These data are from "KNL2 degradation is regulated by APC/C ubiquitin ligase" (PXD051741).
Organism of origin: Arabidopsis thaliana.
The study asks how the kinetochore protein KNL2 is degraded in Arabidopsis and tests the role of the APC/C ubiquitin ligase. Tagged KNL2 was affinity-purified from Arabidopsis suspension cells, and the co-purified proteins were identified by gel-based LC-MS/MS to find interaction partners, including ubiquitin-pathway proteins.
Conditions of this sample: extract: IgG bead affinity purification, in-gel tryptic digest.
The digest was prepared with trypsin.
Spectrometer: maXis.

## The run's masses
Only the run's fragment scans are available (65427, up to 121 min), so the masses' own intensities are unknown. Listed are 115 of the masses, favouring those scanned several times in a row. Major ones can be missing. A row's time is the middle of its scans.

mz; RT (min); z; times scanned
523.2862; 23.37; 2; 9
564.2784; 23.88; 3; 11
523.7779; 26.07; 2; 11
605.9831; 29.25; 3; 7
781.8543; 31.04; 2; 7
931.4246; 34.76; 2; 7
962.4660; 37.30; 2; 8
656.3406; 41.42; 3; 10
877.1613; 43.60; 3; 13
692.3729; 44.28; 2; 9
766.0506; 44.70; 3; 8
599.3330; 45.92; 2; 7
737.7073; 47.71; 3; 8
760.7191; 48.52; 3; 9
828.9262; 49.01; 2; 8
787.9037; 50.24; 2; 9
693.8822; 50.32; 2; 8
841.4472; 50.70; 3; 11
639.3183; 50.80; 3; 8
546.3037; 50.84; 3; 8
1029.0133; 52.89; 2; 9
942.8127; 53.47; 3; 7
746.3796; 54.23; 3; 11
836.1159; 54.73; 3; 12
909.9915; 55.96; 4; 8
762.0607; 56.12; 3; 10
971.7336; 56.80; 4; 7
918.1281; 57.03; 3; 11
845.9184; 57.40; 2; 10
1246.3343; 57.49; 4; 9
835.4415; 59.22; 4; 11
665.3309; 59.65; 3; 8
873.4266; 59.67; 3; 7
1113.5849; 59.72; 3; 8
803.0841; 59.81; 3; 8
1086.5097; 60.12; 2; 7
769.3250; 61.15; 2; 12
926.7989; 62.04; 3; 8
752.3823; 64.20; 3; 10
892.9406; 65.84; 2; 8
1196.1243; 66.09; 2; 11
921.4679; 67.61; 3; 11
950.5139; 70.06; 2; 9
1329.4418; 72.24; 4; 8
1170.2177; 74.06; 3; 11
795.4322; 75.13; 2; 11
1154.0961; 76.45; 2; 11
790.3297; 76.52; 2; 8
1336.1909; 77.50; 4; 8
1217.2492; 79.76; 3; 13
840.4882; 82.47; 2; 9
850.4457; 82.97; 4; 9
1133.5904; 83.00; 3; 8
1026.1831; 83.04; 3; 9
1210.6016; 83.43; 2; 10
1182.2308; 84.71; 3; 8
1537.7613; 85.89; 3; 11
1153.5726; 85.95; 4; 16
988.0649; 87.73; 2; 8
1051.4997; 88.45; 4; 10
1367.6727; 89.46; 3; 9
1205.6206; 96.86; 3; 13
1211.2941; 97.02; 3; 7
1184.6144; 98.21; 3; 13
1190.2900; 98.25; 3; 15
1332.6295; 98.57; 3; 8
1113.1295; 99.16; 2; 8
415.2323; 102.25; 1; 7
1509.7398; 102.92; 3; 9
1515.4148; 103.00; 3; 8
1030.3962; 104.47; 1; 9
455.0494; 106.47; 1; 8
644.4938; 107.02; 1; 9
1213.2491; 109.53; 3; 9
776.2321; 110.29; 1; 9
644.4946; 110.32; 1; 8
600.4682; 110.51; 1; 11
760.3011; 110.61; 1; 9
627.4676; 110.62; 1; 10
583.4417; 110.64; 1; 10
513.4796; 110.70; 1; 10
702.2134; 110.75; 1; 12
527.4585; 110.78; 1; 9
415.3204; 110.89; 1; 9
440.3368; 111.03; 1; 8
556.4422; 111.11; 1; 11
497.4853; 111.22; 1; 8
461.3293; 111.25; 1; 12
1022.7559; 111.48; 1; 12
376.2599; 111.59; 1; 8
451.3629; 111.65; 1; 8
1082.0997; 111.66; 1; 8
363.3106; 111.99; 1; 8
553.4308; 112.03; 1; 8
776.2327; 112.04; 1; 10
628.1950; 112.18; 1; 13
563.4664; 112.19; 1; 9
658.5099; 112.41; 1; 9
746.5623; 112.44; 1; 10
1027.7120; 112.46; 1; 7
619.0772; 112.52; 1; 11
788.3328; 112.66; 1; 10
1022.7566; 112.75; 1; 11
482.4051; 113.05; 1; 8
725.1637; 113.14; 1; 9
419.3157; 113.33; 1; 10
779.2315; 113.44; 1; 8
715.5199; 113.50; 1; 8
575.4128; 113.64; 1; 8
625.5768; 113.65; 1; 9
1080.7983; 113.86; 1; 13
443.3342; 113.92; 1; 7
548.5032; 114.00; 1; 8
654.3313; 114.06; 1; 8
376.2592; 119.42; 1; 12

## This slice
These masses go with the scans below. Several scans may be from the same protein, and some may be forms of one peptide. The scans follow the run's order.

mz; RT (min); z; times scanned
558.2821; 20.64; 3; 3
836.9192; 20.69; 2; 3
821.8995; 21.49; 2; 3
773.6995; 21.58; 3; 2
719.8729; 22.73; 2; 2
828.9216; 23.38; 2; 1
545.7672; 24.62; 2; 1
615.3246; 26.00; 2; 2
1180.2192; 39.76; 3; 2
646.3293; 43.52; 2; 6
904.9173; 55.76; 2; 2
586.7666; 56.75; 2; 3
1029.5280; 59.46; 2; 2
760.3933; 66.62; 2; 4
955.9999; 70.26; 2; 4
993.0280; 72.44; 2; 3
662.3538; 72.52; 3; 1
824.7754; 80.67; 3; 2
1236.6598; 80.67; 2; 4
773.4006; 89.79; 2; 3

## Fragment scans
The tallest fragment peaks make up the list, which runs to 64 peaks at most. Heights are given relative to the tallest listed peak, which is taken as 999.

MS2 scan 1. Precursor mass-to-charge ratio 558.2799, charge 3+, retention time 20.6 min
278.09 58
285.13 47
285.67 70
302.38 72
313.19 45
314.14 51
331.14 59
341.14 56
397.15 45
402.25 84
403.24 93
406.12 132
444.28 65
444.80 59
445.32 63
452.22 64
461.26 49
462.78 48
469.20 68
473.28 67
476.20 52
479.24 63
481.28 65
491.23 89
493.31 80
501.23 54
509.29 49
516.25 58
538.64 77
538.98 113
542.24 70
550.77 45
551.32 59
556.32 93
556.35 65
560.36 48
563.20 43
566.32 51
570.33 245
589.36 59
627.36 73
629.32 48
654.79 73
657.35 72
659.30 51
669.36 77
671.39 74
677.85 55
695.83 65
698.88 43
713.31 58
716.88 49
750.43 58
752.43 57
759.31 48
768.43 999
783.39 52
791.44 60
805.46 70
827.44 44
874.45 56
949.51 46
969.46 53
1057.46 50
Shortlist: {"M[Oxidation]EEVNSAKPTPALNR": "99%"}
Peak labels:
278.09 58 ?
285.13 47 ?
285.67 70 y5²⁺
302.38 72 ?
313.19 45 ?
314.14 51 ?
331.14 59 ?
341.14 56 ?
397.15 45 ?
402.25 84 y3
403.24 93 ?
406.12 132 b3
444.28 65 ?
444.80 59 ?
445.32 63 ?
452.22 64 ?
461.26 49 ?
462.78 48 ?
469.20 68 ?
473.28 67 y4
476.20 52 ?
479.24 63 ?
481.28 65 ?
491.23 89 ?
493.31 80 ?
501.23 54 ?
509.29 49 ?
516.25 58 ?
538.64 77 ?
538.98 113 ?
542.24 70 ?
550.77 45 ?
551.32 59 ?
556.32 93 ?
556.35 65 ?
560.36 48 ?
563.20 43 ?
566.32 51 ?
570.33 245 y5
589.36 59 ?
627.36 73 ?
629.32 48 ?
654.79 73 ?
657.35 72 ?
659.30 51 ?
669.36 77 ?
671.39 74 y6
677.85 55 ?
695.83 65 ?
698.88 43 y13²⁺
713.31 58 ?
716.88 49 ?
750.43 58 y7-H2O
752.43 57 ?
759.31 48 b7-H2O
768.43 999 y7
783.39 52 ?
791.44 60 ?
805.46 70 ?
827.44 44 ?
874.45 56 ?
949.51 46 ?
969.46 53 ?
1057.46 50 ?

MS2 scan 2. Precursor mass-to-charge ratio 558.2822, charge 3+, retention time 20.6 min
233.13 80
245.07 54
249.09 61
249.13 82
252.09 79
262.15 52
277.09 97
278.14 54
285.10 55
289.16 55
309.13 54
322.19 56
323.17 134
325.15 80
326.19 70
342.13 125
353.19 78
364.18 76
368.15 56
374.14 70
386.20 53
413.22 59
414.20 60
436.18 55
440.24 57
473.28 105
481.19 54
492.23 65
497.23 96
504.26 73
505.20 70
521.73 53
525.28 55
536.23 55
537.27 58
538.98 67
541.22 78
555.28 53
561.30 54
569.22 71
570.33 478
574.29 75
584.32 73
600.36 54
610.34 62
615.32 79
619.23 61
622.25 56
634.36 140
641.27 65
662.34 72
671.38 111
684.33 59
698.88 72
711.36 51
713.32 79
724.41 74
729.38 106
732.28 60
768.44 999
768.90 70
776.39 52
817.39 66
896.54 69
Same precursor as scan 1 and at about the same time. The peaks in common include that scan's y4, y5, y6, y7 and y13²⁺.
Shortlist: {"M[Oxidation]EEVNSAKPTPALNR": "99%"}
Peak labels:
233.13 80 ?
245.07 54 ?
249.09 61 a2
249.13 82 ?
252.09 79 ?
262.15 52 ?
277.09 97 b2
278.14 54 ?
285.10 55 ?
289.16 55 y2
309.13 54 ?
322.19 56 ?
323.17 134 ?
325.15 80 ?
326.19 70 ?
342.13 125 b3-CH4SO
353.19 78 ?
364.18 76 ?
368.15 56 ?
374.14 70 ?
386.20 53 ?
413.22 59 ?
414.20 60 ?
436.18 55 ?
440.24 57 ?
473.28 105 y4
481.19 54 ?
492.23 65 ?
497.23 96 ?
504.26 73 ?
505.20 70 b4
521.73 53 ?
525.28 55 ?
536.23 55 ?
537.27 58 ?
538.98 67 ?
541.22 78 ?
555.28 53 ?
561.30 54 ?
569.22 71 ?
570.33 478 y5
574.29 75 ?
584.32 73 ?
600.36 54 ?
610.34 62 ?
615.32 79 ?
619.23 61 b5
622.25 56 ?
634.36 140 y12²⁺
641.27 65 ?
662.34 72 ?
671.38 111 y6
684.33 59 b13-NH3²⁺
698.88 72 y13²⁺
711.36 51 ?
713.32 79 ?
724.41 74 ?
729.38 106 ?
732.28 60 ?
768.44 999 y7
768.90 70 ?
776.39 52 ?
817.39 66 ?
896.54 69 y8

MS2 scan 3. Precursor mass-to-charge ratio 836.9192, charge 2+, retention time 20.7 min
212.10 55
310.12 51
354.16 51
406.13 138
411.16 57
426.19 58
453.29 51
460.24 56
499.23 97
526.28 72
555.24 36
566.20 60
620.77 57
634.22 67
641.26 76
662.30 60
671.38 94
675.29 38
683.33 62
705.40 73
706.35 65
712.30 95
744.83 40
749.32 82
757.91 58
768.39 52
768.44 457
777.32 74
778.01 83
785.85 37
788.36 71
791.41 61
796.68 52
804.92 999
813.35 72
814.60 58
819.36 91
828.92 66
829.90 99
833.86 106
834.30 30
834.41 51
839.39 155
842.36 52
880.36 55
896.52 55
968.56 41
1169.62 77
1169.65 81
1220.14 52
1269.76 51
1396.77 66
The same neutral mass as scan 2, at another charge and at about the same time. Shared peaks include scan 2's y6, y7 and y8.
Shortlist: {"M[Oxidation]EEVNSAKPTPALNR": "90%"}
Peak labels:
212.10 55 ?
310.12 51 ?
354.16 51 ?
406.13 138 b3
411.16 57 ?
426.19 58 ?
453.29 51 ?
460.24 56 ?
499.23 97 ?
526.28 72 ?
555.24 36 b5-CH4SO
566.20 60 ?
620.77 57 ?
634.22 67 ?
641.26 76 ?
662.30 60 ?
671.38 94 y6
675.29 38 ?
683.33 62 ?
705.40 73 ?
706.35 65 ?
712.30 95 ?
744.83 40 ?
749.32 82 ?
757.91 58 ?
768.39 52 ?
768.44 457 y7
777.32 74 b7
778.01 83 ?
785.85 37 ?
788.36 71 ?
791.41 61 ?
796.68 52 ?
804.92 999 precursor-CH4SO²⁺
813.35 72 ?
814.60 58 ?
819.36 91 ?
828.92 66 ?
829.90 99 ?
833.86 106 ?
834.30 30 ?
834.41 51 ?
839.39 155 ?
842.36 52 ?
880.36 55 ?
896.52 55 y8
968.56 41 ?
1169.62 77 ?
1169.65 81 ?
1220.14 52 ?
1269.76 51 ?
1396.77 66 y13

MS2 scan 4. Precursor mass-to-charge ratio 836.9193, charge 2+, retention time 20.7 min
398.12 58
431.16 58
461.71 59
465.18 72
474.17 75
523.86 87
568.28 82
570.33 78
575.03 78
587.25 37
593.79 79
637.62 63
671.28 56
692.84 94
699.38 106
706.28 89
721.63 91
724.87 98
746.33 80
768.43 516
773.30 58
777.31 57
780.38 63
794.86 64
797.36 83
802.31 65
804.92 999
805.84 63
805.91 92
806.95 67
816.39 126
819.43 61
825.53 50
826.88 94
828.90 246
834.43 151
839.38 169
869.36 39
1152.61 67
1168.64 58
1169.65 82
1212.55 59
Shortlist: {"M[Oxidation]EEVNSAKPTPALNR": "90%"}
Peak labels:
398.12 58 ?
431.16 58 ?
461.71 59 ?
465.18 72 ?
474.17 75 ?
523.86 87 ?
568.28 82 ?
570.33 78 y5
575.03 78 ?
587.25 37 ?
593.79 79 ?
637.62 63 ?
671.28 56 ?
692.84 94 b13²⁺
699.38 106 ?
706.28 89 ?
721.63 91 ?
724.87 98 ?
746.33 80 ?
768.43 516 y7
773.30 58 ?
777.31 57 b7
780.38 63 ?
794.86 64 ?
797.36 83 ?
802.31 65 ?
804.92 999 precursor-CH4SO²⁺
805.84 63 ?
805.91 92 ?
806.95 67 ?
816.39 126 ?
819.43 61 ?
825.53 50 ?
826.88 94 ?
828.90 246 ?
834.43 151 ?
839.38 169 ?
869.36 39 ?
1152.61 67 ?
1168.64 58 y11
1169.65 82 ?
1212.55 59 ?

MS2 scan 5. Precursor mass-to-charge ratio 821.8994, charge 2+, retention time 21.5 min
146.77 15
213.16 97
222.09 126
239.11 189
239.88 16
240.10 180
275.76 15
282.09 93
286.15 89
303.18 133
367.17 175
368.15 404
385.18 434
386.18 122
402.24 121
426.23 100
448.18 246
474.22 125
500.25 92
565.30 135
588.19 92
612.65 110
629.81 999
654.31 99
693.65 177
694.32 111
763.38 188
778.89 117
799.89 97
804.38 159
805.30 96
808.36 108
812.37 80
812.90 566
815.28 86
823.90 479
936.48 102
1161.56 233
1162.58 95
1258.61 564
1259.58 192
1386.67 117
Shortlist: {"QQQPPQDQQYVQR": "99%"}
Peak labels:
146.77 15 ?
213.16 97 ?
222.09 126 ?
239.11 189 b2-H2O
239.88 16 ?
240.10 180 b2-NH3
275.76 15 ?
282.09 93 ?
286.15 89 y2-NH3
303.18 133 y2
367.17 175 b3-H2O
368.15 404 b3-NH3
385.18 434 b3
386.18 122 ?
402.24 121 y3
426.23 100 ?
448.18 246 ?
474.22 125 ?
500.25 92 ?
565.30 135 y4
588.19 92 ?
612.65 110 ?
629.81 999 y10²⁺
654.31 99 ?
693.65 177 ?
694.32 111 ?
763.38 188 ?
778.89 117 ?
799.89 97 ?
804.38 159 ?
805.30 96 ?
808.36 108 ?
812.37 80 ?
812.90 566 precursor-H2O²⁺
815.28 86 ?
823.90 479 ?
936.48 102 ?
1161.56 233 y9
1162.58 95 ?
1258.61 564 y10
1259.58 192 ?
1386.67 117 y11

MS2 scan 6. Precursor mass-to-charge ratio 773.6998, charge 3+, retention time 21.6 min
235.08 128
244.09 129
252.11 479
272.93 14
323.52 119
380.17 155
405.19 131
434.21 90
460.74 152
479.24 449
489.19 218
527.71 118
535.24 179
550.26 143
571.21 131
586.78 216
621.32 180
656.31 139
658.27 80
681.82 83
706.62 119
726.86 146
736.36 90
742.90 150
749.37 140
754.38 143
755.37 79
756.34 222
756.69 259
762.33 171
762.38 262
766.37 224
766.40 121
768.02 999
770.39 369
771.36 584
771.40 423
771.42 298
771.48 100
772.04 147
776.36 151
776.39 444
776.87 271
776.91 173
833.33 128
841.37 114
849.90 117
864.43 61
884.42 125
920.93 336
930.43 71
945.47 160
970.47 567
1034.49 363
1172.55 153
Shortlist: {"NHQVAAAGPSVDAPKEPDSGDEK": "90%"}
Peak labels:
235.08 128 b2-NH3
244.09 129 ?
252.11 479 b2
272.93 14 ?
323.52 119 ?
380.17 155 b3
405.19 131 ?
434.21 90 ?
460.74 152 ?
479.24 449 b4
489.19 218 ?
527.71 118 ?
535.24 179 y5
550.26 143 b5
571.21 131 ?
586.78 216 y11²⁺
621.32 180 b6
656.31 139 ?
658.27 80 ?
681.82 83 ?
706.62 119 ?
726.86 146 ?
736.36 90 ?
742.90 150 ?
749.37 140 b8
754.38 143 ?
755.37 79 ?
756.34 222 ?
756.69 259 ?
762.33 171 ?
762.38 262 ?
766.37 224 ?
766.40 121 ?
768.02 999 precursor-NH3³⁺
770.39 369 ?
771.36 584 ?
771.40 423 ?
771.42 298 ?
771.48 100 ?
772.04 147 ?
776.36 151 ?
776.39 444 ?
776.87 271 y15-H2O²⁺
776.91 173 ?
833.33 128 ?
841.37 114 y17-NH3²⁺
849.90 117 y17²⁺
864.43 61 ?
884.42 125 b18-NH3²⁺
920.93 336 y19²⁺
930.43 71 ?
945.47 160 ?
970.47 567 y20²⁺
1034.49 363 y21²⁺
1172.55 153 y11

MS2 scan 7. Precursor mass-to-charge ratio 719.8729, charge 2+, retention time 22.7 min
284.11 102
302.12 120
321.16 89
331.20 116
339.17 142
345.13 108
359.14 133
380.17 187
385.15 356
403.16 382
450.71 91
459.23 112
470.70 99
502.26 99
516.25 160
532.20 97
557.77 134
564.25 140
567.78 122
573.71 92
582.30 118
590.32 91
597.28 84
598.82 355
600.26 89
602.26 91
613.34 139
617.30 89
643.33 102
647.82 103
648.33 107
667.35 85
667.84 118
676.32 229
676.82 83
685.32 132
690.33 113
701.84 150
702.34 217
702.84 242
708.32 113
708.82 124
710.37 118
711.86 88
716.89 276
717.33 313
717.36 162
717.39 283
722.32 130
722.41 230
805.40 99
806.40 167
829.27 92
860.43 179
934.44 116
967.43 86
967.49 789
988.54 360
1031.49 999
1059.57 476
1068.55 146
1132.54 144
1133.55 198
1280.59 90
Shortlist: {"NQHASDSAALVAVR": "60%", "another sequence or form": "40%"}
Peak labels:
284.11 102 ?
302.12 120 ?
321.16 89 ?
331.20 116 ?
339.17 142 ?
345.13 108 ?
359.14 133 ?
380.17 187 b3
385.15 356 ?
403.16 382 ?
450.71 91 ?
459.23 112 ?
470.70 99 ?
502.26 99 ?
516.25 160 ?
532.20 97 ?
557.77 134 ?
564.25 140 ?
567.78 122 ?
573.71 92 ?
582.30 118 ?
590.32 91 y12-NH3²⁺
597.28 84 ?
598.82 355 y12²⁺
600.26 89 ?
602.26 91 ?
613.34 139 ?
617.30 89 ?
643.33 102 ?
647.82 103 ?
648.33 107 ?
667.35 85 ?
667.84 118 ?
676.32 229 ?
676.82 83 ?
685.32 132 ?
690.33 113 ?
701.84 150 ?
702.34 217 ?
702.84 242 ?
708.32 113 ?
708.82 124 ?
710.37 118 ?
711.86 88 ?
716.89 276 ?
717.33 313 ?
717.36 162 ?
717.39 283 ?
722.32 130 ?
722.41 230 ?
805.40 99 ?
806.40 167 ?
829.27 92 ?
860.43 179 ?
934.44 116 ?
967.43 86 ?
967.49 789 ?
988.54 360 y10
1031.49 999 ?
1059.57 476 y11
1068.55 146 ?
1132.54 144 ?
1133.55 198 ?
1280.59 90 ?

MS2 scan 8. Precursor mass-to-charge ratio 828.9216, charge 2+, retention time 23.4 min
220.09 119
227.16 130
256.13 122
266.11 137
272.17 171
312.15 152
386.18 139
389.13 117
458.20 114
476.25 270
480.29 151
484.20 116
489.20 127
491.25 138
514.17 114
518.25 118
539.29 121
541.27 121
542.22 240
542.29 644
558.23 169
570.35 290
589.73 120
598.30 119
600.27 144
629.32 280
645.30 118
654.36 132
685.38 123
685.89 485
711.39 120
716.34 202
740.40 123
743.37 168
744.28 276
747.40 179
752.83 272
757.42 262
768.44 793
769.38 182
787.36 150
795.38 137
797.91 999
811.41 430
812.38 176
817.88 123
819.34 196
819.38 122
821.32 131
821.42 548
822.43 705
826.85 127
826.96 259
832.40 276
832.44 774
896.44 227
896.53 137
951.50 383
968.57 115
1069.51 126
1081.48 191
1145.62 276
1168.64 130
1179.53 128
Relative to scan 2, this peptide measures about 16.00 Da lighter. Shared peaks include scan 2's y7 and y8. Moved by the same mass: that scan's b4 to 489.20.
Shortlist: {"MEEVNSAKPTPALNR": "90%"}
Peak labels:
220.09 119 ?
227.16 130 ?
256.13 122 ?
266.11 137 ?
272.17 171 ?
312.15 152 ?
386.18 139 ?
389.13 117 ?
458.20 114 ?
476.25 270 ?
480.29 151 ?
484.20 116 ?
489.20 127 b4
491.25 138 ?
514.17 114 ?
518.25 118 ?
539.29 121 ?
541.27 121 ?
542.22 240 ?
542.29 644 ?
558.23 169 ?
570.35 290 ?
589.73 120 ?
598.30 119 ?
600.27 144 ?
629.32 280 ?
645.30 118 ?
654.36 132 y6-NH3
685.38 123 ?
685.89 485 ?
711.39 120 ?
716.34 202 ?
740.40 123 ?
743.37 168 ?
744.28 276 b7-NH3
747.40 179 ?
752.83 272 ?
757.42 262 ?
768.44 793 y7
769.38 182 ?
787.36 150 ?
795.38 137 ?
797.91 999 ?
811.41 430 ?
812.38 176 ?
817.88 123 ?
819.34 196 ?
819.38 122 ?
821.32 131 ?
821.42 548 ?
822.43 705 ?
826.85 127 ?
826.96 259 ?
832.40 276 ?
832.44 774 ?
896.44 227 ?
896.53 137 y8
951.50 383 ?
968.57 115 ?
1069.51 126 b10-H2O
1081.48 191 ?
1145.62 276 ?
1168.64 130 y11
1179.53 128 ?

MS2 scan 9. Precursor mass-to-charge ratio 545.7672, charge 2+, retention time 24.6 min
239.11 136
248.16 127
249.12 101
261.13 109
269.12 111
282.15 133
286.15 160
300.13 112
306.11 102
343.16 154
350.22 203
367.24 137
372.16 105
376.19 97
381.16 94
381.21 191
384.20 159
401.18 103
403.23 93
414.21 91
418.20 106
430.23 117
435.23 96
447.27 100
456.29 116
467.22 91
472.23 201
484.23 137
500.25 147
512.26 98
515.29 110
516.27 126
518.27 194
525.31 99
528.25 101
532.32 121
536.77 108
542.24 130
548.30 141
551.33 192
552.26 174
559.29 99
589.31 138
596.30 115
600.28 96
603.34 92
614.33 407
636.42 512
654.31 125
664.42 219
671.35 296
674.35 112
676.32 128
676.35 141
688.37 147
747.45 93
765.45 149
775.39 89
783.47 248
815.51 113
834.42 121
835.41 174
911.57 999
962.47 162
Shortlist: {"QQYGPNLDR": "99%"}
Peak labels:
239.11 136 b2-H2O
248.16 127 ?
249.12 101 ?
261.13 109 ?
269.12 111 ?
282.15 133 ?
286.15 160 ?
300.13 112 ?
306.11 102 ?
343.16 154 ?
350.22 203 ?
367.24 137 ?
372.16 105 ?
376.19 97 ?
381.16 94 ?
381.21 191 ?
384.20 159 ?
401.18 103 ?
403.23 93 y3
414.21 91 ?
418.20 106 ?
430.23 117 ?
435.23 96 ?
447.27 100 ?
456.29 116 ?
467.22 91 ?
472.23 201 ?
484.23 137 ?
500.25 147 y4-NH3
512.26 98 ?
515.29 110 ?
516.27 126 ?
518.27 194 ?
525.31 99 ?
528.25 101 ?
532.32 121 ?
536.77 108 precursor-H2O²⁺
542.24 130 ?
548.30 141 ?
551.33 192 ?
552.26 174 ?
559.29 99 ?
589.31 138 ?
596.30 115 ?
600.28 96 ?
603.34 92 ?
614.33 407 y5
636.42 512 ?
654.31 125 ?
664.42 219 ?
671.35 296 y6
674.35 112 ?
676.32 128 ?
676.35 141 ?
688.37 147 ?
747.45 93 ?
765.45 149 ?
775.39 89 ?
783.47 248 ?
815.51 113 ?
834.42 121 y7
835.41 174 ?
911.57 999 ?
962.47 162 y8

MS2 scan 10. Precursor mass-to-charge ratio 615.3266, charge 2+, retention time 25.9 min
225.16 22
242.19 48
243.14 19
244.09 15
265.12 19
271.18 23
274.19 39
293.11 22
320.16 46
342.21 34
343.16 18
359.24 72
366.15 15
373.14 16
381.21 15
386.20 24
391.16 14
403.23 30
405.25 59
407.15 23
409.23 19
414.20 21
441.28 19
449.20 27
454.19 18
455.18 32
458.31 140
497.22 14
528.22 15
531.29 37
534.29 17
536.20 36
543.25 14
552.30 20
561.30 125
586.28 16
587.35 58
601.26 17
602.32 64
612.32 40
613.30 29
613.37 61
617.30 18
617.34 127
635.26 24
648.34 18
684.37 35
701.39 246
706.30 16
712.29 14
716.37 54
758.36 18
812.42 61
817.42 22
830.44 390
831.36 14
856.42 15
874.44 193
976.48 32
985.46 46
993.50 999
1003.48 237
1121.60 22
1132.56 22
Shortlist: {"LLEGTNAQEVR": "99%"}
Peak labels:
225.16 22 ?
242.19 48 ?
243.14 19 ?
244.09 15 ?
265.12 19 ?
271.18 23 ?
274.19 39 y2
293.11 22 ?
320.16 46 ?
342.21 34 ?
343.16 18 ?
359.24 72 ?
366.15 15 ?
373.14 16 ?
381.21 15 ?
386.20 24 y3-NH3
391.16 14 ?
403.23 30 y3
405.25 59 ?
407.15 23 ?
409.23 19 ?
414.20 21 ?
441.28 19 ?
449.20 27 ?
454.19 18 ?
455.18 32 ?
458.31 140 ?
497.22 14 ?
528.22 15 ?
531.29 37 y4
534.29 17 ?
536.20 36 ?
543.25 14 ?
552.30 20 ?
561.30 125 ?
586.28 16 ?
587.35 58 ?
601.26 17 ?
602.32 64 y5
612.32 40 ?
613.30 29 ?
613.37 61 ?
617.30 18 ?
617.34 127 ?
635.26 24 ?
648.34 18 ?
684.37 35 ?
701.39 246 ?
706.30 16 ?
712.29 14 ?
716.37 54 y6
758.36 18 ?
812.42 61 ?
817.42 22 y7
830.44 390 ?
831.36 14 ?
856.42 15 y8-H2O
874.44 193 y8
976.48 32 ?
985.46 46 y9-H2O
993.50 999 ?
1003.48 237 y9
1121.60 22 ?
1132.56 22 ?

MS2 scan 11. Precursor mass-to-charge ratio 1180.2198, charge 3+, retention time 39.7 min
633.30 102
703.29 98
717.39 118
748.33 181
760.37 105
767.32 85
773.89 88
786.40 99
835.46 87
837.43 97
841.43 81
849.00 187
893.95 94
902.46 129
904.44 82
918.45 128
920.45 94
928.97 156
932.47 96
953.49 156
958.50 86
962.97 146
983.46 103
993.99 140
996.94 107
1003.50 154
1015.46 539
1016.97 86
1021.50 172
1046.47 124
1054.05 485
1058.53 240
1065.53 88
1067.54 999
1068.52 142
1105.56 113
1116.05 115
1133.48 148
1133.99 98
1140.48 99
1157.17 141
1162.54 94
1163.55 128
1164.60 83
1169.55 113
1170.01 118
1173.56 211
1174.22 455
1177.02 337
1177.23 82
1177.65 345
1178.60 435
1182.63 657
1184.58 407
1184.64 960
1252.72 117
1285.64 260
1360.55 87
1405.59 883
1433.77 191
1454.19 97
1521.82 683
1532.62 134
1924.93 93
Shortlist: {"RPQLPGNASNANEVVQQTTQPEASSDAN[Deamidated]GQDWK": "35%", "another sequence or form": "65%"}
Peak labels:
633.30 102 y5
703.29 98 y13²⁺
717.39 118 ?
748.33 181 y6
760.37 105 ?
767.32 85 y14²⁺
773.89 88 ?
786.40 99 ?
835.46 87 ?
837.43 97 ?
841.43 81 ?
849.00 187 ?
893.95 94 b17-NH3²⁺
902.46 129 b17²⁺
904.44 82 ?
918.45 128 ?
920.45 94 ?
928.97 156 ?
932.47 96 ?
953.49 156 ?
958.50 86 ?
962.97 146 ?
983.46 103 ?
993.99 140 ?
996.94 107 ?
1003.50 154 b19²⁺
1015.46 539 ?
1016.97 86 ?
1021.50 172 ?
1046.47 124 ?
1054.05 485 ?
1058.53 240 b20-H2O²⁺
1065.53 88 ?
1067.54 999 b20²⁺
1068.52 142 ?
1105.56 113 ?
1116.05 115 b21²⁺
1133.48 148 ?
1133.99 98 ?
1140.48 99 ?
1157.17 141 ?
1162.54 94 ?
1163.55 128 ?
1164.60 83 ?
1169.55 113 ?
1170.01 118 ?
1173.56 211 ?
1174.22 455 precursor-H2O³⁺
1177.02 337 ?
1177.23 82 ?
1177.65 345 ?
1178.60 435 ?
1182.63 657 ?
1184.58 407 ?
1184.64 960 ?
1252.72 117 ?
1285.64 260 ?
1360.55 87 ?
1405.59 883 y13
1433.77 191 ?
1454.19 97 ?
1521.82 683 ?
1532.62 134 ?
1924.93 93 ?

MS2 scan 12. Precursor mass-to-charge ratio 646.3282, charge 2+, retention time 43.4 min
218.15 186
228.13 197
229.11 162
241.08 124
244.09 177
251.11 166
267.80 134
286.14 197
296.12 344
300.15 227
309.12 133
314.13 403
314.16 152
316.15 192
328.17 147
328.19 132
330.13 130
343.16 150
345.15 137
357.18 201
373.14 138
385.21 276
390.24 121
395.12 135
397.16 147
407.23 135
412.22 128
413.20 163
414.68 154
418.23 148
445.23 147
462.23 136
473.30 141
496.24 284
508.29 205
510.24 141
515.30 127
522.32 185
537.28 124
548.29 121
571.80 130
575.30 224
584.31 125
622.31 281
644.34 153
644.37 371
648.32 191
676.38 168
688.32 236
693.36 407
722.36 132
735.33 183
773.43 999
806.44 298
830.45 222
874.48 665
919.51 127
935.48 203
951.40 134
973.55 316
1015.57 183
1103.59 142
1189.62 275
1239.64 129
Shortlist: {"INEELAAAFDAK": "99%"}
Peak labels:
218.15 186 y2
228.13 197 b2
229.11 162 ?
241.08 124 ?
244.09 177 ?
251.11 166 ?
267.80 134 ?
286.14 197 ?
296.12 344 ?
300.15 227 ?
309.12 133 ?
314.13 403 ?
314.16 152 ?
316.15 192 y3-NH3
328.17 147 ?
328.19 132 ?
330.13 130 ?
343.16 150 ?
345.15 137 ?
357.18 201 b3
373.14 138 ?
385.21 276 ?
390.24 121 ?
395.12 135 ?
397.16 147 ?
407.23 135 ?
412.22 128 ?
413.20 163 ?
414.68 154 ?
418.23 148 ?
445.23 147 ?
462.23 136 y4-H2O
473.30 141 ?
496.24 284 ?
508.29 205 ?
510.24 141 ?
515.30 127 ?
522.32 185 ?
537.28 124 ?
548.29 121 ?
571.80 130 ?
575.30 224 ?
584.31 125 ?
622.31 281 y6
644.34 153 ?
644.37 371 ?
648.32 191 ?
676.38 168 ?
688.32 236 ?
693.36 407 y7
722.36 132 ?
735.33 183 ?
773.43 999 ?
806.44 298 y8
830.45 222 ?
874.48 665 ?
919.51 127 ?
935.48 203 y9
951.40 134 ?
973.55 316 ?
1015.57 183 ?
1103.59 142 ?
1189.62 275 ?
1239.64 129 ?

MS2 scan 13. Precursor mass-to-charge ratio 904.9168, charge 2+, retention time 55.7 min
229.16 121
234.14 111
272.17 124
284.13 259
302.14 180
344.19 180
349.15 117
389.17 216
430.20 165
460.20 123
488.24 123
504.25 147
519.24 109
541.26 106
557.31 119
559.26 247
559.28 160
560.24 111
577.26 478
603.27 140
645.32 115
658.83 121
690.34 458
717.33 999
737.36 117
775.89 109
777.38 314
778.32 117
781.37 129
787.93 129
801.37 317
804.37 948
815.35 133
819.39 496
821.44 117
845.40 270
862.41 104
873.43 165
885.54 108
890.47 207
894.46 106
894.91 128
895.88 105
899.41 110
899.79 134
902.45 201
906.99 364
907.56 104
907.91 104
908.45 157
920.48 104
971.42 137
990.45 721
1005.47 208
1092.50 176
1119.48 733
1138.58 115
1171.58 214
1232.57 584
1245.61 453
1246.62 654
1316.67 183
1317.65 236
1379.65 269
Shortlist: {"DSVQFIEWSPTSC[Carbamidomethyl]PR": "99%"}
Peak labels:
229.16 121 ?
234.14 111 ?
272.17 124 y2
284.13 259 b3-H2O
302.14 180 ?
344.19 180 ?
349.15 117 ?
389.17 216 ?
430.20 165 b4
460.20 123 ?
488.24 123 ?
504.25 147 ?
519.24 109 y4
541.26 106 ?
557.31 119 ?
559.26 247 ?
559.28 160 ?
560.24 111 y9²⁺
577.26 478 b5
603.27 140 ?
645.32 115 ?
658.83 121 ?
690.34 458 b6
717.33 999 y6
737.36 117 ?
775.89 109 ?
777.38 314 ?
778.32 117 ?
781.37 129 ?
787.93 129 ?
801.37 317 b7-H2O
804.37 948 y7
815.35 133 ?
819.39 496 b7
821.44 117 ?
845.40 270 ?
862.41 104 ?
873.43 165 ?
885.54 108 ?
890.47 207 ?
894.46 106 ?
894.91 128 ?
895.88 105 ?
899.41 110 ?
899.79 134 ?
902.45 201 ?
906.99 364 ?
907.56 104 ?
907.91 104 ?
908.45 157 ?
920.48 104 ?
971.42 137 ?
990.45 721 y8
1005.47 208 b8
1092.50 176 b9
1119.48 733 y9
1138.58 115 ?
1171.58 214 ?
1232.57 584 y10
1245.61 453 ?
1246.62 654 ?
1316.67 183 ?
1317.65 236 ?
1379.65 269 y11

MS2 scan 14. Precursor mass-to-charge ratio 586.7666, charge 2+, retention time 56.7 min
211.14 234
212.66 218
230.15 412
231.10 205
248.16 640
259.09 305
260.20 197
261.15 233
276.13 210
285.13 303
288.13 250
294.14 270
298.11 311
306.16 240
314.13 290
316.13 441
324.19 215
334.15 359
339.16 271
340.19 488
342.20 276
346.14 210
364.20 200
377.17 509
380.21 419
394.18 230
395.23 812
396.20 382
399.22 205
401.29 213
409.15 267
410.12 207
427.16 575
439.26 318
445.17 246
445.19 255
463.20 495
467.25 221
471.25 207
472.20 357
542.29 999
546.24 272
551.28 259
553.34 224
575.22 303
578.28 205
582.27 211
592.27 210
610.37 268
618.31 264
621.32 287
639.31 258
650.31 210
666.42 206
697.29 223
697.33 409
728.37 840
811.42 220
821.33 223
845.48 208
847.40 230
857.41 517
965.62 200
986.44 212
Shortlist: no confident match

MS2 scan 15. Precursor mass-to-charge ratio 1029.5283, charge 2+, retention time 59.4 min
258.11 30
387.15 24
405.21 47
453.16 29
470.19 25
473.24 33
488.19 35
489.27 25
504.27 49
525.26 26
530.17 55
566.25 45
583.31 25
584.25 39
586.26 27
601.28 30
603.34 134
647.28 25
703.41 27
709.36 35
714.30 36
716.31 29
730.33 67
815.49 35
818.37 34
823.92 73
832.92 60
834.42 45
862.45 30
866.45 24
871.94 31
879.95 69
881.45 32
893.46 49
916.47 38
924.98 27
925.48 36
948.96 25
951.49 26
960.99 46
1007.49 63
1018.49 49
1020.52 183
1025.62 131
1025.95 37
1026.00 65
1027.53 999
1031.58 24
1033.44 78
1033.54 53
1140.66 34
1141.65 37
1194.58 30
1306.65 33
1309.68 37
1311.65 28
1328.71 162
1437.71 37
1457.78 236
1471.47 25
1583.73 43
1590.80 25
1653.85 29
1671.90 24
Shortlist: {"QEETIESTDPILVVVEEK": "99%"}
Peak labels:
258.11 30 b2
387.15 24 b3
405.21 47 ?
453.16 29 ?
470.19 25 b4-H2O
473.24 33 ?
488.19 35 b4
489.27 25 ?
504.27 49 y4
525.26 26 ?
530.17 55 ?
566.25 45 ?
583.31 25 ?
584.25 39 b5-NH3
586.26 27 ?
601.28 30 b5
603.34 134 y5
647.28 25 ?
703.41 27 ?
709.36 35 ?
714.30 36 ?
716.31 29 ?
730.33 67 b6
815.49 35 y7
818.37 34 ?
823.92 73 ?
832.92 60 ?
834.42 45 ?
862.45 30 ?
866.45 24 ?
871.94 31 ?
879.95 69 ?
881.45 32 ?
893.46 49 ?
916.47 38 ?
924.98 27 ?
925.48 36 ?
948.96 25 ?
951.49 26 ?
960.99 46 ?
1007.49 63 ?
1018.49 49 ?
1020.52 183 precursor-H2O²⁺
1025.62 131 y9
1025.95 37 ?
1026.00 65 ?
1027.53 999 ?
1031.58 24 ?
1033.44 78 b9
1033.54 53 ?
1140.66 34 y10
1141.65 37 y10+i
1194.58 30 ?
1306.65 33 ?
1309.68 37 ?
1311.65 28 ?
1328.71 162 y12
1437.71 37 b13-H2O
1457.78 236 y13
1471.47 25 ?
1583.73 43 ?
1590.80 25 ?
1653.85 29 b15
1671.90 24 y15

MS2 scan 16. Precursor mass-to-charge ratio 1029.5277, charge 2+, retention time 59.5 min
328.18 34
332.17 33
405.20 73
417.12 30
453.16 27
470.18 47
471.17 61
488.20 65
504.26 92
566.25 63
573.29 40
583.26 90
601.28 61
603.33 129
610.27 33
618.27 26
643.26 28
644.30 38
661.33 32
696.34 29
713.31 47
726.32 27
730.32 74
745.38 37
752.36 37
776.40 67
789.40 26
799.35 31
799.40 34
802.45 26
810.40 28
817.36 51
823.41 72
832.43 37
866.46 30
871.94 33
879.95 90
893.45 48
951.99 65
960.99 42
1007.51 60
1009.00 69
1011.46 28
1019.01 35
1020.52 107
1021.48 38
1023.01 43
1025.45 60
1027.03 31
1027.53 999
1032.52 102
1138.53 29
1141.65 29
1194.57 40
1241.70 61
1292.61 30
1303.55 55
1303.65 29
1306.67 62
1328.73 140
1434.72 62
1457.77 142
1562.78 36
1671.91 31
The same precursor as scan 15 and at about the same time. Recurring here: scan 15's b4, b5, b6, y4, y5, y12, y13 and y15.
Shortlist: {"QEETIESTDPILVVVEEK": "90%"}
Peak labels:
328.18 34 ?
332.17 33 ?
405.20 73 y3
417.12 30 ?
453.16 27 ?
470.18 47 b4-H2O
471.17 61 b4-NH3
488.20 65 b4
504.26 92 y4
566.25 63 ?
573.29 40 a5
583.26 90 ?
601.28 61 b5
603.33 129 y5
610.27 33 ?
618.27 26 ?
643.26 28 ?
644.30 38 ?
661.33 32 ?
696.34 29 ?
713.31 47 ?
726.32 27 ?
730.32 74 b6
745.38 37 ?
752.36 37 ?
776.40 67 ?
789.40 26 ?
799.35 31 b7-H2O
799.40 34 ?
802.45 26 ?
810.40 28 ?
817.36 51 b7
823.41 72 ?
832.43 37 ?
866.46 30 ?
871.94 33 ?
879.95 90 ?
893.45 48 ?
951.99 65 ?
960.99 42 ?
1007.51 60 ?
1009.00 69 ?
1011.46 28 ?
1019.01 35 ?
1020.52 107 precursor-H2O²⁺
1021.48 38 ?
1023.01 43 ?
1025.45 60 ?
1027.03 31 ?
1027.53 999 ?
1032.52 102 ?
1138.53 29 ?
1141.65 29 ?
1194.57 40 ?
1241.70 61 y11
1292.61 30 ?
1303.55 55 ?
1303.65 29 ?
1306.67 62 ?
1328.73 140 y12
1434.72 62 ?
1457.77 142 y13
1562.78 36 ?
1671.91 31 y15

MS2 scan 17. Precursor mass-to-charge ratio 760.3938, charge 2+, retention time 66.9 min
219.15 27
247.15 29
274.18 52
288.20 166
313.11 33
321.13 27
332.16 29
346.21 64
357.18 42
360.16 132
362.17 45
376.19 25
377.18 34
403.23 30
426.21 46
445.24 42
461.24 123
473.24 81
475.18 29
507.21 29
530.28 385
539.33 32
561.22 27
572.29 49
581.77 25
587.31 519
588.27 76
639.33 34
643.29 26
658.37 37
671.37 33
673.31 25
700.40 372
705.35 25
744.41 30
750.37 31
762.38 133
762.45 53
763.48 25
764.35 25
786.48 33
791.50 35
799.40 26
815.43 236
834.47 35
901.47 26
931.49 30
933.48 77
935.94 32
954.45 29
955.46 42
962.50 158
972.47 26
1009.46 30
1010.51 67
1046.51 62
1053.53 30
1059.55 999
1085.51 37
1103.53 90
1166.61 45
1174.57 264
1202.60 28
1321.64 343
Shortlist: {"VVFDPFDLPSDIR": "99%"}
Peak labels:
219.15 27 ?
247.15 29 ?
274.18 52 ?
288.20 166 y2
313.11 33 ?
321.13 27 ?
332.16 29 ?
346.21 64 b3
357.18 42 ?
360.16 132 internal FDP
362.17 45 ?
376.19 25 ?
377.18 34 ?
403.23 30 y3
426.21 46 ?
445.24 42 ?
461.24 123 b4
473.24 81 y4-NH3
475.18 29 internal DPFD
507.21 29 ?
530.28 385 y9²⁺
539.33 32 ?
561.22 27 ?
572.29 49 ?
581.77 25 ?
587.31 519 y5
588.27 76 ?
639.33 34 ?
643.29 26 ?
658.37 37 ?
671.37 33 ?
673.31 25 ?
700.40 372 y6
705.35 25 b6
744.41 30 ?
750.37 31 ?
762.38 133 ?
762.45 53 ?
763.48 25 ?
764.35 25 ?
786.48 33 ?
791.50 35 ?
799.40 26 ?
815.43 236 y7
834.47 35 ?
901.47 26 ?
931.49 30 ?
933.48 77 b8
935.94 32 ?
954.45 29 ?
955.46 42 ?
962.50 158 y8
972.47 26 ?
1009.46 30 ?
1010.51 67 ?
1046.51 62 ?
1053.53 30 ?
1059.55 999 y9
1085.51 37 ?
1103.53 90 ?
1166.61 45 ?
1174.57 264 y10
1202.60 28 ?
1321.64 343 y11

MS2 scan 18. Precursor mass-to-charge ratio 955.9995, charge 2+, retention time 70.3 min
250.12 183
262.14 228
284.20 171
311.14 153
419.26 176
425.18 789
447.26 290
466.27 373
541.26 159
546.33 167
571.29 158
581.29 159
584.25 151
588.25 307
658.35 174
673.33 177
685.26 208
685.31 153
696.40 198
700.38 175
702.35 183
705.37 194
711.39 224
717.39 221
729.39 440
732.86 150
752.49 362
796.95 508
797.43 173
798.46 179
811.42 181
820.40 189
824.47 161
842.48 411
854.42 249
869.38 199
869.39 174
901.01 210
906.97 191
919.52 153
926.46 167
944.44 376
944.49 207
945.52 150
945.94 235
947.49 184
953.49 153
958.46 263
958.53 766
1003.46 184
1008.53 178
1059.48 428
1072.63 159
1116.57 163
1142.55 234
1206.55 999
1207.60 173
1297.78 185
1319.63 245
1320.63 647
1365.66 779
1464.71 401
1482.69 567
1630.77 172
Shortlist: {"ALVYVGTDFLSSPLWDK": "90%"}
Peak labels:
250.12 183 ?
262.14 228 y2
284.20 171 b3
311.14 153 ?
419.26 176 a4
425.18 789 ?
447.26 290 b4
466.27 373 ?
541.26 159 ?
546.33 167 b5
571.29 158 ?
581.29 159 ?
584.25 151 ?
588.25 307 ?
658.35 174 y5
673.33 177 ?
685.26 208 ?
685.31 153 ?
696.40 198 ?
700.38 175 ?
702.35 183 ?
705.37 194 ?
711.39 224 ?
717.39 221 ?
729.39 440 ?
732.86 150 y13²⁺
752.49 362 ?
796.95 508 ?
797.43 173 ?
798.46 179 ?
811.42 181 ?
820.40 189 ?
824.47 161 ?
842.48 411 ?
854.42 249 ?
869.38 199 ?
869.39 174 ?
901.01 210 ?
906.97 191 ?
919.52 153 ?
926.46 167 ?
944.44 376 ?
944.49 207 ?
945.52 150 ?
945.94 235 ?
947.49 184 precursor-NH3²⁺
953.49 153 ?
958.46 263 ?
958.53 766 ?
1003.46 184 ?
1008.53 178 ?
1059.48 428 ?
1072.63 159 ?
1116.57 163 ?
1142.55 234 ?
1206.55 999 ?
1207.60 173 y10
1297.78 185 ?
1319.63 245 ?
1320.63 647 ?
1365.66 779 y12
1464.71 401 y13
1482.69 567 ?
1630.77 172 ?

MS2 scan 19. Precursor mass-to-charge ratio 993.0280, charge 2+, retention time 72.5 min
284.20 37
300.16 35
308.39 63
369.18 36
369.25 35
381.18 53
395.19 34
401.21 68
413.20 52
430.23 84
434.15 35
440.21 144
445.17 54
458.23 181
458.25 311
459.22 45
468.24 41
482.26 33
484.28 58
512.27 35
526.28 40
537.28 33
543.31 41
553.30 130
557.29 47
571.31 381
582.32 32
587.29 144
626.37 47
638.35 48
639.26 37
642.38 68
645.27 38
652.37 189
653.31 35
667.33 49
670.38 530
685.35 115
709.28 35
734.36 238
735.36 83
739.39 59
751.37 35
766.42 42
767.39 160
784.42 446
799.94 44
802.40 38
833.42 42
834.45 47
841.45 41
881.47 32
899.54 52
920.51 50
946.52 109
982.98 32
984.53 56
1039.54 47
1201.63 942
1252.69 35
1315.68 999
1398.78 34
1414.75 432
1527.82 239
Shortlist: {"GIESALVNPSALVFEPWR": "99%"}
Peak labels:
284.20 37 internal ALV
300.16 35 b3
308.39 63 ?
369.18 36 b4-H2O
369.25 35 ?
381.18 53 ?
395.19 34 ?
401.21 68 internal IESA
413.20 52 ?
430.23 84 ?
434.15 35 ?
440.21 144 b5-H2O
445.17 54 ?
458.23 181 b5
458.25 311 y3
459.22 45 ?
468.24 41 ?
482.26 33 ?
484.28 58 ?
512.27 35 ?
526.28 40 ?
537.28 33 ?
543.31 41 a6
553.30 130 b6-H2O
557.29 47 ?
571.31 381 b6
582.32 32 ?
587.29 144 y4
626.37 47 ?
638.35 48 ?
639.26 37 ?
642.38 68 ?
645.27 38 ?
652.37 189 b7-H2O
653.31 35 ?
667.33 49 ?
670.38 530 b7
685.35 115 ?
709.28 35 ?
734.36 238 y5
735.36 83 ?
739.39 59 ?
751.37 35 ?
766.42 42 b8-H2O
767.39 160 b8-NH3
784.42 446 b8
799.94 44 y14²⁺
802.40 38 ?
833.42 42 y6
834.45 47 y15-H2O²⁺
841.45 41 ?
881.47 32 b9
899.54 52 ?
920.51 50 ?
946.52 109 y7
982.98 32 ?
984.53 56 precursor-NH3²⁺
1039.54 47 b11
1201.63 942 y10
1252.69 35 ?
1315.68 999 y11
1398.78 34 b14
1414.75 432 y12
1527.82 239 b15

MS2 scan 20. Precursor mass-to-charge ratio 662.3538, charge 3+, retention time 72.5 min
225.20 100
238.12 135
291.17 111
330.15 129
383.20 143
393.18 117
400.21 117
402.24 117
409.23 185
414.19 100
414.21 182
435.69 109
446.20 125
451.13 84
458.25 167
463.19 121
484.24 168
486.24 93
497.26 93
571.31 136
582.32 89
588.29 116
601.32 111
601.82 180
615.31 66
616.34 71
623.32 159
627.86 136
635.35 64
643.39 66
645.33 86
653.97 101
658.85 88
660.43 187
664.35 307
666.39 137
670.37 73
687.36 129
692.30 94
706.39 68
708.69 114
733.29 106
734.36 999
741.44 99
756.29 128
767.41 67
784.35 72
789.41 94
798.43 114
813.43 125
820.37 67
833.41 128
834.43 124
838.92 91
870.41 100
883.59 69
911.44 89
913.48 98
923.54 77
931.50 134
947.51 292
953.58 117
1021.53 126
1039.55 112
The same neutral mass as scan 19, in a different charge state and at about the same time. The peaks in common include that scan's b6, b7, b11, y3, y5 and y6.
Shortlist: {"GIESALVNPSALVFEPWR": "90%"}
Peak labels:
225.20 100 ?
238.12 135 ?
291.17 111 ?
330.15 129 ?
383.20 143 ?
393.18 117 ?
400.21 117 ?
402.24 117 ?
409.23 185 ?
414.19 100 ?
414.21 182 ?
435.69 109 ?
446.20 125 ?
451.13 84 ?
458.25 167 y3
463.19 121 ?
484.24 168 ?
486.24 93 ?
497.26 93 ?
571.31 136 b6
582.32 89 ?
588.29 116 ?
601.32 111 y10²⁺
601.82 180 ?
615.31 66 ?
616.34 71 ?
623.32 159 ?
627.86 136 ?
635.35 64 ?
643.39 66 ?
645.33 86 ?
653.97 101 ?
658.85 88 ?
660.43 187 ?
664.35 307 ?
666.39 137 ?
670.37 73 b7
687.36 129 ?
692.30 94 ?
706.39 68 ?
708.69 114 ?
733.29 106 ?
734.36 999 y5
741.44 99 ?
756.29 128 ?
767.41 67 b8-NH3
784.35 72 ?
789.41 94 ?
798.43 114 ?
813.43 125 ?
820.37 67 ?
833.41 128 y6
834.43 124 y15-H2O²⁺
838.92 91 ?
870.41 100 ?
883.59 69 ?
911.44 89 ?
913.48 98 ?
923.54 77 ?
931.50 134 ?
947.51 292 ?
953.58 117 ?
1021.53 126 b11-H2O
1039.55 112 b11

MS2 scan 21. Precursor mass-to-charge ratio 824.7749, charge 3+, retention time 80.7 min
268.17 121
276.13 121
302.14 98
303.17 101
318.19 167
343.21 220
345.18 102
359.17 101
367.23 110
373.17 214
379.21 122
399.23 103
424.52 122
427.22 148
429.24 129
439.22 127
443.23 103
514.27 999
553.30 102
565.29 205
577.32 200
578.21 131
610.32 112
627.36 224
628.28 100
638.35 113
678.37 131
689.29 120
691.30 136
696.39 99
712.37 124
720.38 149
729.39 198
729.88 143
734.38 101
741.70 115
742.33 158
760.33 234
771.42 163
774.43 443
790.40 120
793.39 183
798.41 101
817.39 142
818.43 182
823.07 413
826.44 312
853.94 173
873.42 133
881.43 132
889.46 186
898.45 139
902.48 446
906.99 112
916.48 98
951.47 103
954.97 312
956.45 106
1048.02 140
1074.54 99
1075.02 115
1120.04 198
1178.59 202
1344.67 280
Shortlist: {"LLSAEFQPSLEELIQFLPQNR": "90%"}
Peak labels:
268.17 121 ?
276.13 121 ?
302.14 98 ?
303.17 101 ?
318.19 167 ?
343.21 220 ?
345.18 102 ?
359.17 101 ?
367.23 110 b4-H2O
373.17 214 ?
379.21 122 ?
399.23 103 ?
424.52 122 ?
427.22 148 internal PSLE
429.24 129 ?
439.22 127 ?
443.23 103 ?
514.27 999 y4
553.30 102 ?
565.29 205 ?
577.32 200 ?
578.21 131 ?
610.32 112 ?
627.36 224 y5
628.28 100 ?
638.35 113 ?
678.37 131 ?
689.29 120 ?
691.30 136 ?
696.39 99 ?
712.37 124 ?
720.38 149 y18³⁺
729.39 198 ?
729.88 143 ?
734.38 101 ?
741.70 115 ?
742.33 158 ?
760.33 234 ?
771.42 163 ?
774.43 443 y6
790.40 120 ?
793.39 183 ?
798.41 101 ?
817.39 142 ?
818.43 182 ?
823.07 413 ?
826.44 312 ?
853.94 173 ?
873.42 133 ?
881.43 132 ?
889.46 186 ?
898.45 139 ?
902.48 446 y7
906.99 112 ?
916.48 98 ?
951.47 103 ?
954.97 312 ?
956.45 106 ?
1048.02 140 ?
1074.54 99 ?
1075.02 115 ?
1120.04 198 ?
1178.59 202 ?
1344.67 280 b12

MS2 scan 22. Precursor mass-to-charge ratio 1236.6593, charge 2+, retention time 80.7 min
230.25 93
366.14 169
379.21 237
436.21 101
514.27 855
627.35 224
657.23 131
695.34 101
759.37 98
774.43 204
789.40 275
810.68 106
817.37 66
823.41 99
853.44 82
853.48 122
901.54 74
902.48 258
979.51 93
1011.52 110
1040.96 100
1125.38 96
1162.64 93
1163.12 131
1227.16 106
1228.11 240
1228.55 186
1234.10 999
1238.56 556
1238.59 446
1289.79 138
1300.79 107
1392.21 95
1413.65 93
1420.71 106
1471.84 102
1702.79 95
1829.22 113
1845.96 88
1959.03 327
The same neutral mass as scan 21, in a different charge state and at about the same time. Shared peaks include that scan's y4, y5, y6 and y7.
Shortlist: {"LLSAEFQPSLEELIQFLPQNR": "90%"}
Peak labels:
230.25 93 ?
366.14 169 ?
379.21 237 ?
436.21 101 ?
514.27 855 y4
627.35 224 y5
657.23 131 ?
695.34 101 ?
759.37 98 ?
774.43 204 y6
789.40 275 b7
810.68 106 ?
817.37 66 ?
823.41 99 ?
853.44 82 ?
853.48 122 ?
901.54 74 ?
902.48 258 y7
979.51 93 ?
1011.52 110 ?
1040.96 100 ?
1125.38 96 ?
1162.64 93 ?
1163.12 131 ?
1227.16 106 ?
1228.11 240 ?
1228.55 186 ?
1234.10 999 ?
1238.56 556 ?
1238.59 446 ?
1289.79 138 ?
1300.79 107 ?
1392.21 95 ?
1413.65 93 ?
1420.71 106 ?
1471.84 102 ?
1702.79 95 ?
1829.22 113 ?
1845.96 88 b16
1959.03 327 b17

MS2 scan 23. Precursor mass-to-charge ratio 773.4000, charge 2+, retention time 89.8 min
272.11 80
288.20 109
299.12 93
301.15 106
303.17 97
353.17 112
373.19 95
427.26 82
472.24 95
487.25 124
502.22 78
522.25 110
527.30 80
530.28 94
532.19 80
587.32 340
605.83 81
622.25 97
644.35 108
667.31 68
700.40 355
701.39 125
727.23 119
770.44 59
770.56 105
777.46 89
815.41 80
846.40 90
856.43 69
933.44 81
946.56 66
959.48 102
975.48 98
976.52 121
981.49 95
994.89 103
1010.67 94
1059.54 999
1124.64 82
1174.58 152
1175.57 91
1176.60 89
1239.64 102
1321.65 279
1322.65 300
Relative to scan 17, the neutral mass is about 26.01 Da heavier. Recurring here: that scan's y2, y5, y6, y7, y9, y9²⁺, y10 and y11. Moved by the same mass: that scan's b4 to 487.25, b8 to 959.48.
Shortlist: {"[Delta:H(2)C(2)]-VVFDPFDLPSDIR": "85%", "another sequence or form": "15%"}
Peak labels:
272.11 80 ?
288.20 109 y2
299.12 93 ?
301.15 106 ?
303.17 97 ?
353.17 112 ?
373.19 95 ?
427.26 82 ?
472.24 95 ?
487.25 124 b4
502.22 78 ?
522.25 110 ?
527.30 80 ?
530.28 94 y9²⁺
532.19 80 ?
587.32 340 y5
605.83 81 ?
622.25 97 ?
644.35 108 ?
667.31 68 ?
700.40 355 y6
701.39 125 ?
727.23 119 ?
770.44 59 ?
770.56 105 ?
777.46 89 ?
815.41 80 y7
846.40 90 b7
856.43 69 ?
933.44 81 ?
946.56 66 ?
959.48 102 b8
975.48 98 ?
976.52 121 ?
981.49 95 ?
994.89 103 ?
1010.67 94 ?
1059.54 999 y9
1124.64 82 ?
1174.58 152 y10
1175.57 91 ?
1176.60 89 ?
1239.64 102 ?
1321.65 279 y11
1322.65 300 y11+i

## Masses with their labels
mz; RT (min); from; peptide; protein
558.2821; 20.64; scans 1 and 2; M[Oxidation]EEVNSAKPTPALNR; a variant or close relative of MED16
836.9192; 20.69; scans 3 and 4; M[Oxidation]EEVNSAKPTPALNR; a variant or close relative of MED16
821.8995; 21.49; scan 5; QQQPPQDQQYVQR; RH12
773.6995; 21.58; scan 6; NHQVAAAGPSVDAPKEPDSGDEK; MED16
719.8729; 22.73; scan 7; NQHASDSAALVAVR (uncertain); At5g16730, if the peptide is right
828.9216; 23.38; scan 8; MEEVNSAKPTPALNR; a variant or close relative of MED16
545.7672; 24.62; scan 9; QQYGPNLDR; MED16
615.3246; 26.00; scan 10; LLEGTNAQEVR; MED16
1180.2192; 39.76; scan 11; RPQLPGNASNANEVVQQTTQPEASSDAN[Deamidated]GQDWK (only a guess); RH12, if the peptide is right
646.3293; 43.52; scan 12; INEELAAAFDAK; At5g16730
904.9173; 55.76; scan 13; DSVQFIEWSPTSC[Carbamidomethyl]PR; MED16
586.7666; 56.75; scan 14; not assigned; -
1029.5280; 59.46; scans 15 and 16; QEETIESTDPILVVVEEK; MED16
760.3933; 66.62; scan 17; VVFDPFDLPSDIR; MED16
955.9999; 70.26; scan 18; ALVYVGTDFLSSPLWDK; PRP39-1
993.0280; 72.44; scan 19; GIESALVNPSALVFEPWR; MED16
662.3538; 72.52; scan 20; GIESALVNPSALVFEPWR; MED16
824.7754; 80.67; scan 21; LLSAEFQPSLEELIQFLPQNR; RH12
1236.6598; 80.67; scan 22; LLSAEFQPSLEELIQFLPQNR; RH12
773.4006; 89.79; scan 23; [Delta:H(2)C(2)]-VVFDPFDLPSDIR; MED16

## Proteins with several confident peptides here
- Scans 1, 2, 3, 4, 6, 8, 9, 10, 13, 15, 16, 17, 19, 20 and 23: 8 peptides of Mediator of RNA polymerase II transcription subunit 16 (MED16, F4JGZ1) or of its close relatives.
- Scans 5, 21 and 22: 2 peptides of DEAD-box ATP-dependent RNA helicase 12 (RH12, Q9M2E0). These scans cover residues 30-42 and 278-298 of its 498 residues. Scan 11 may belong here too.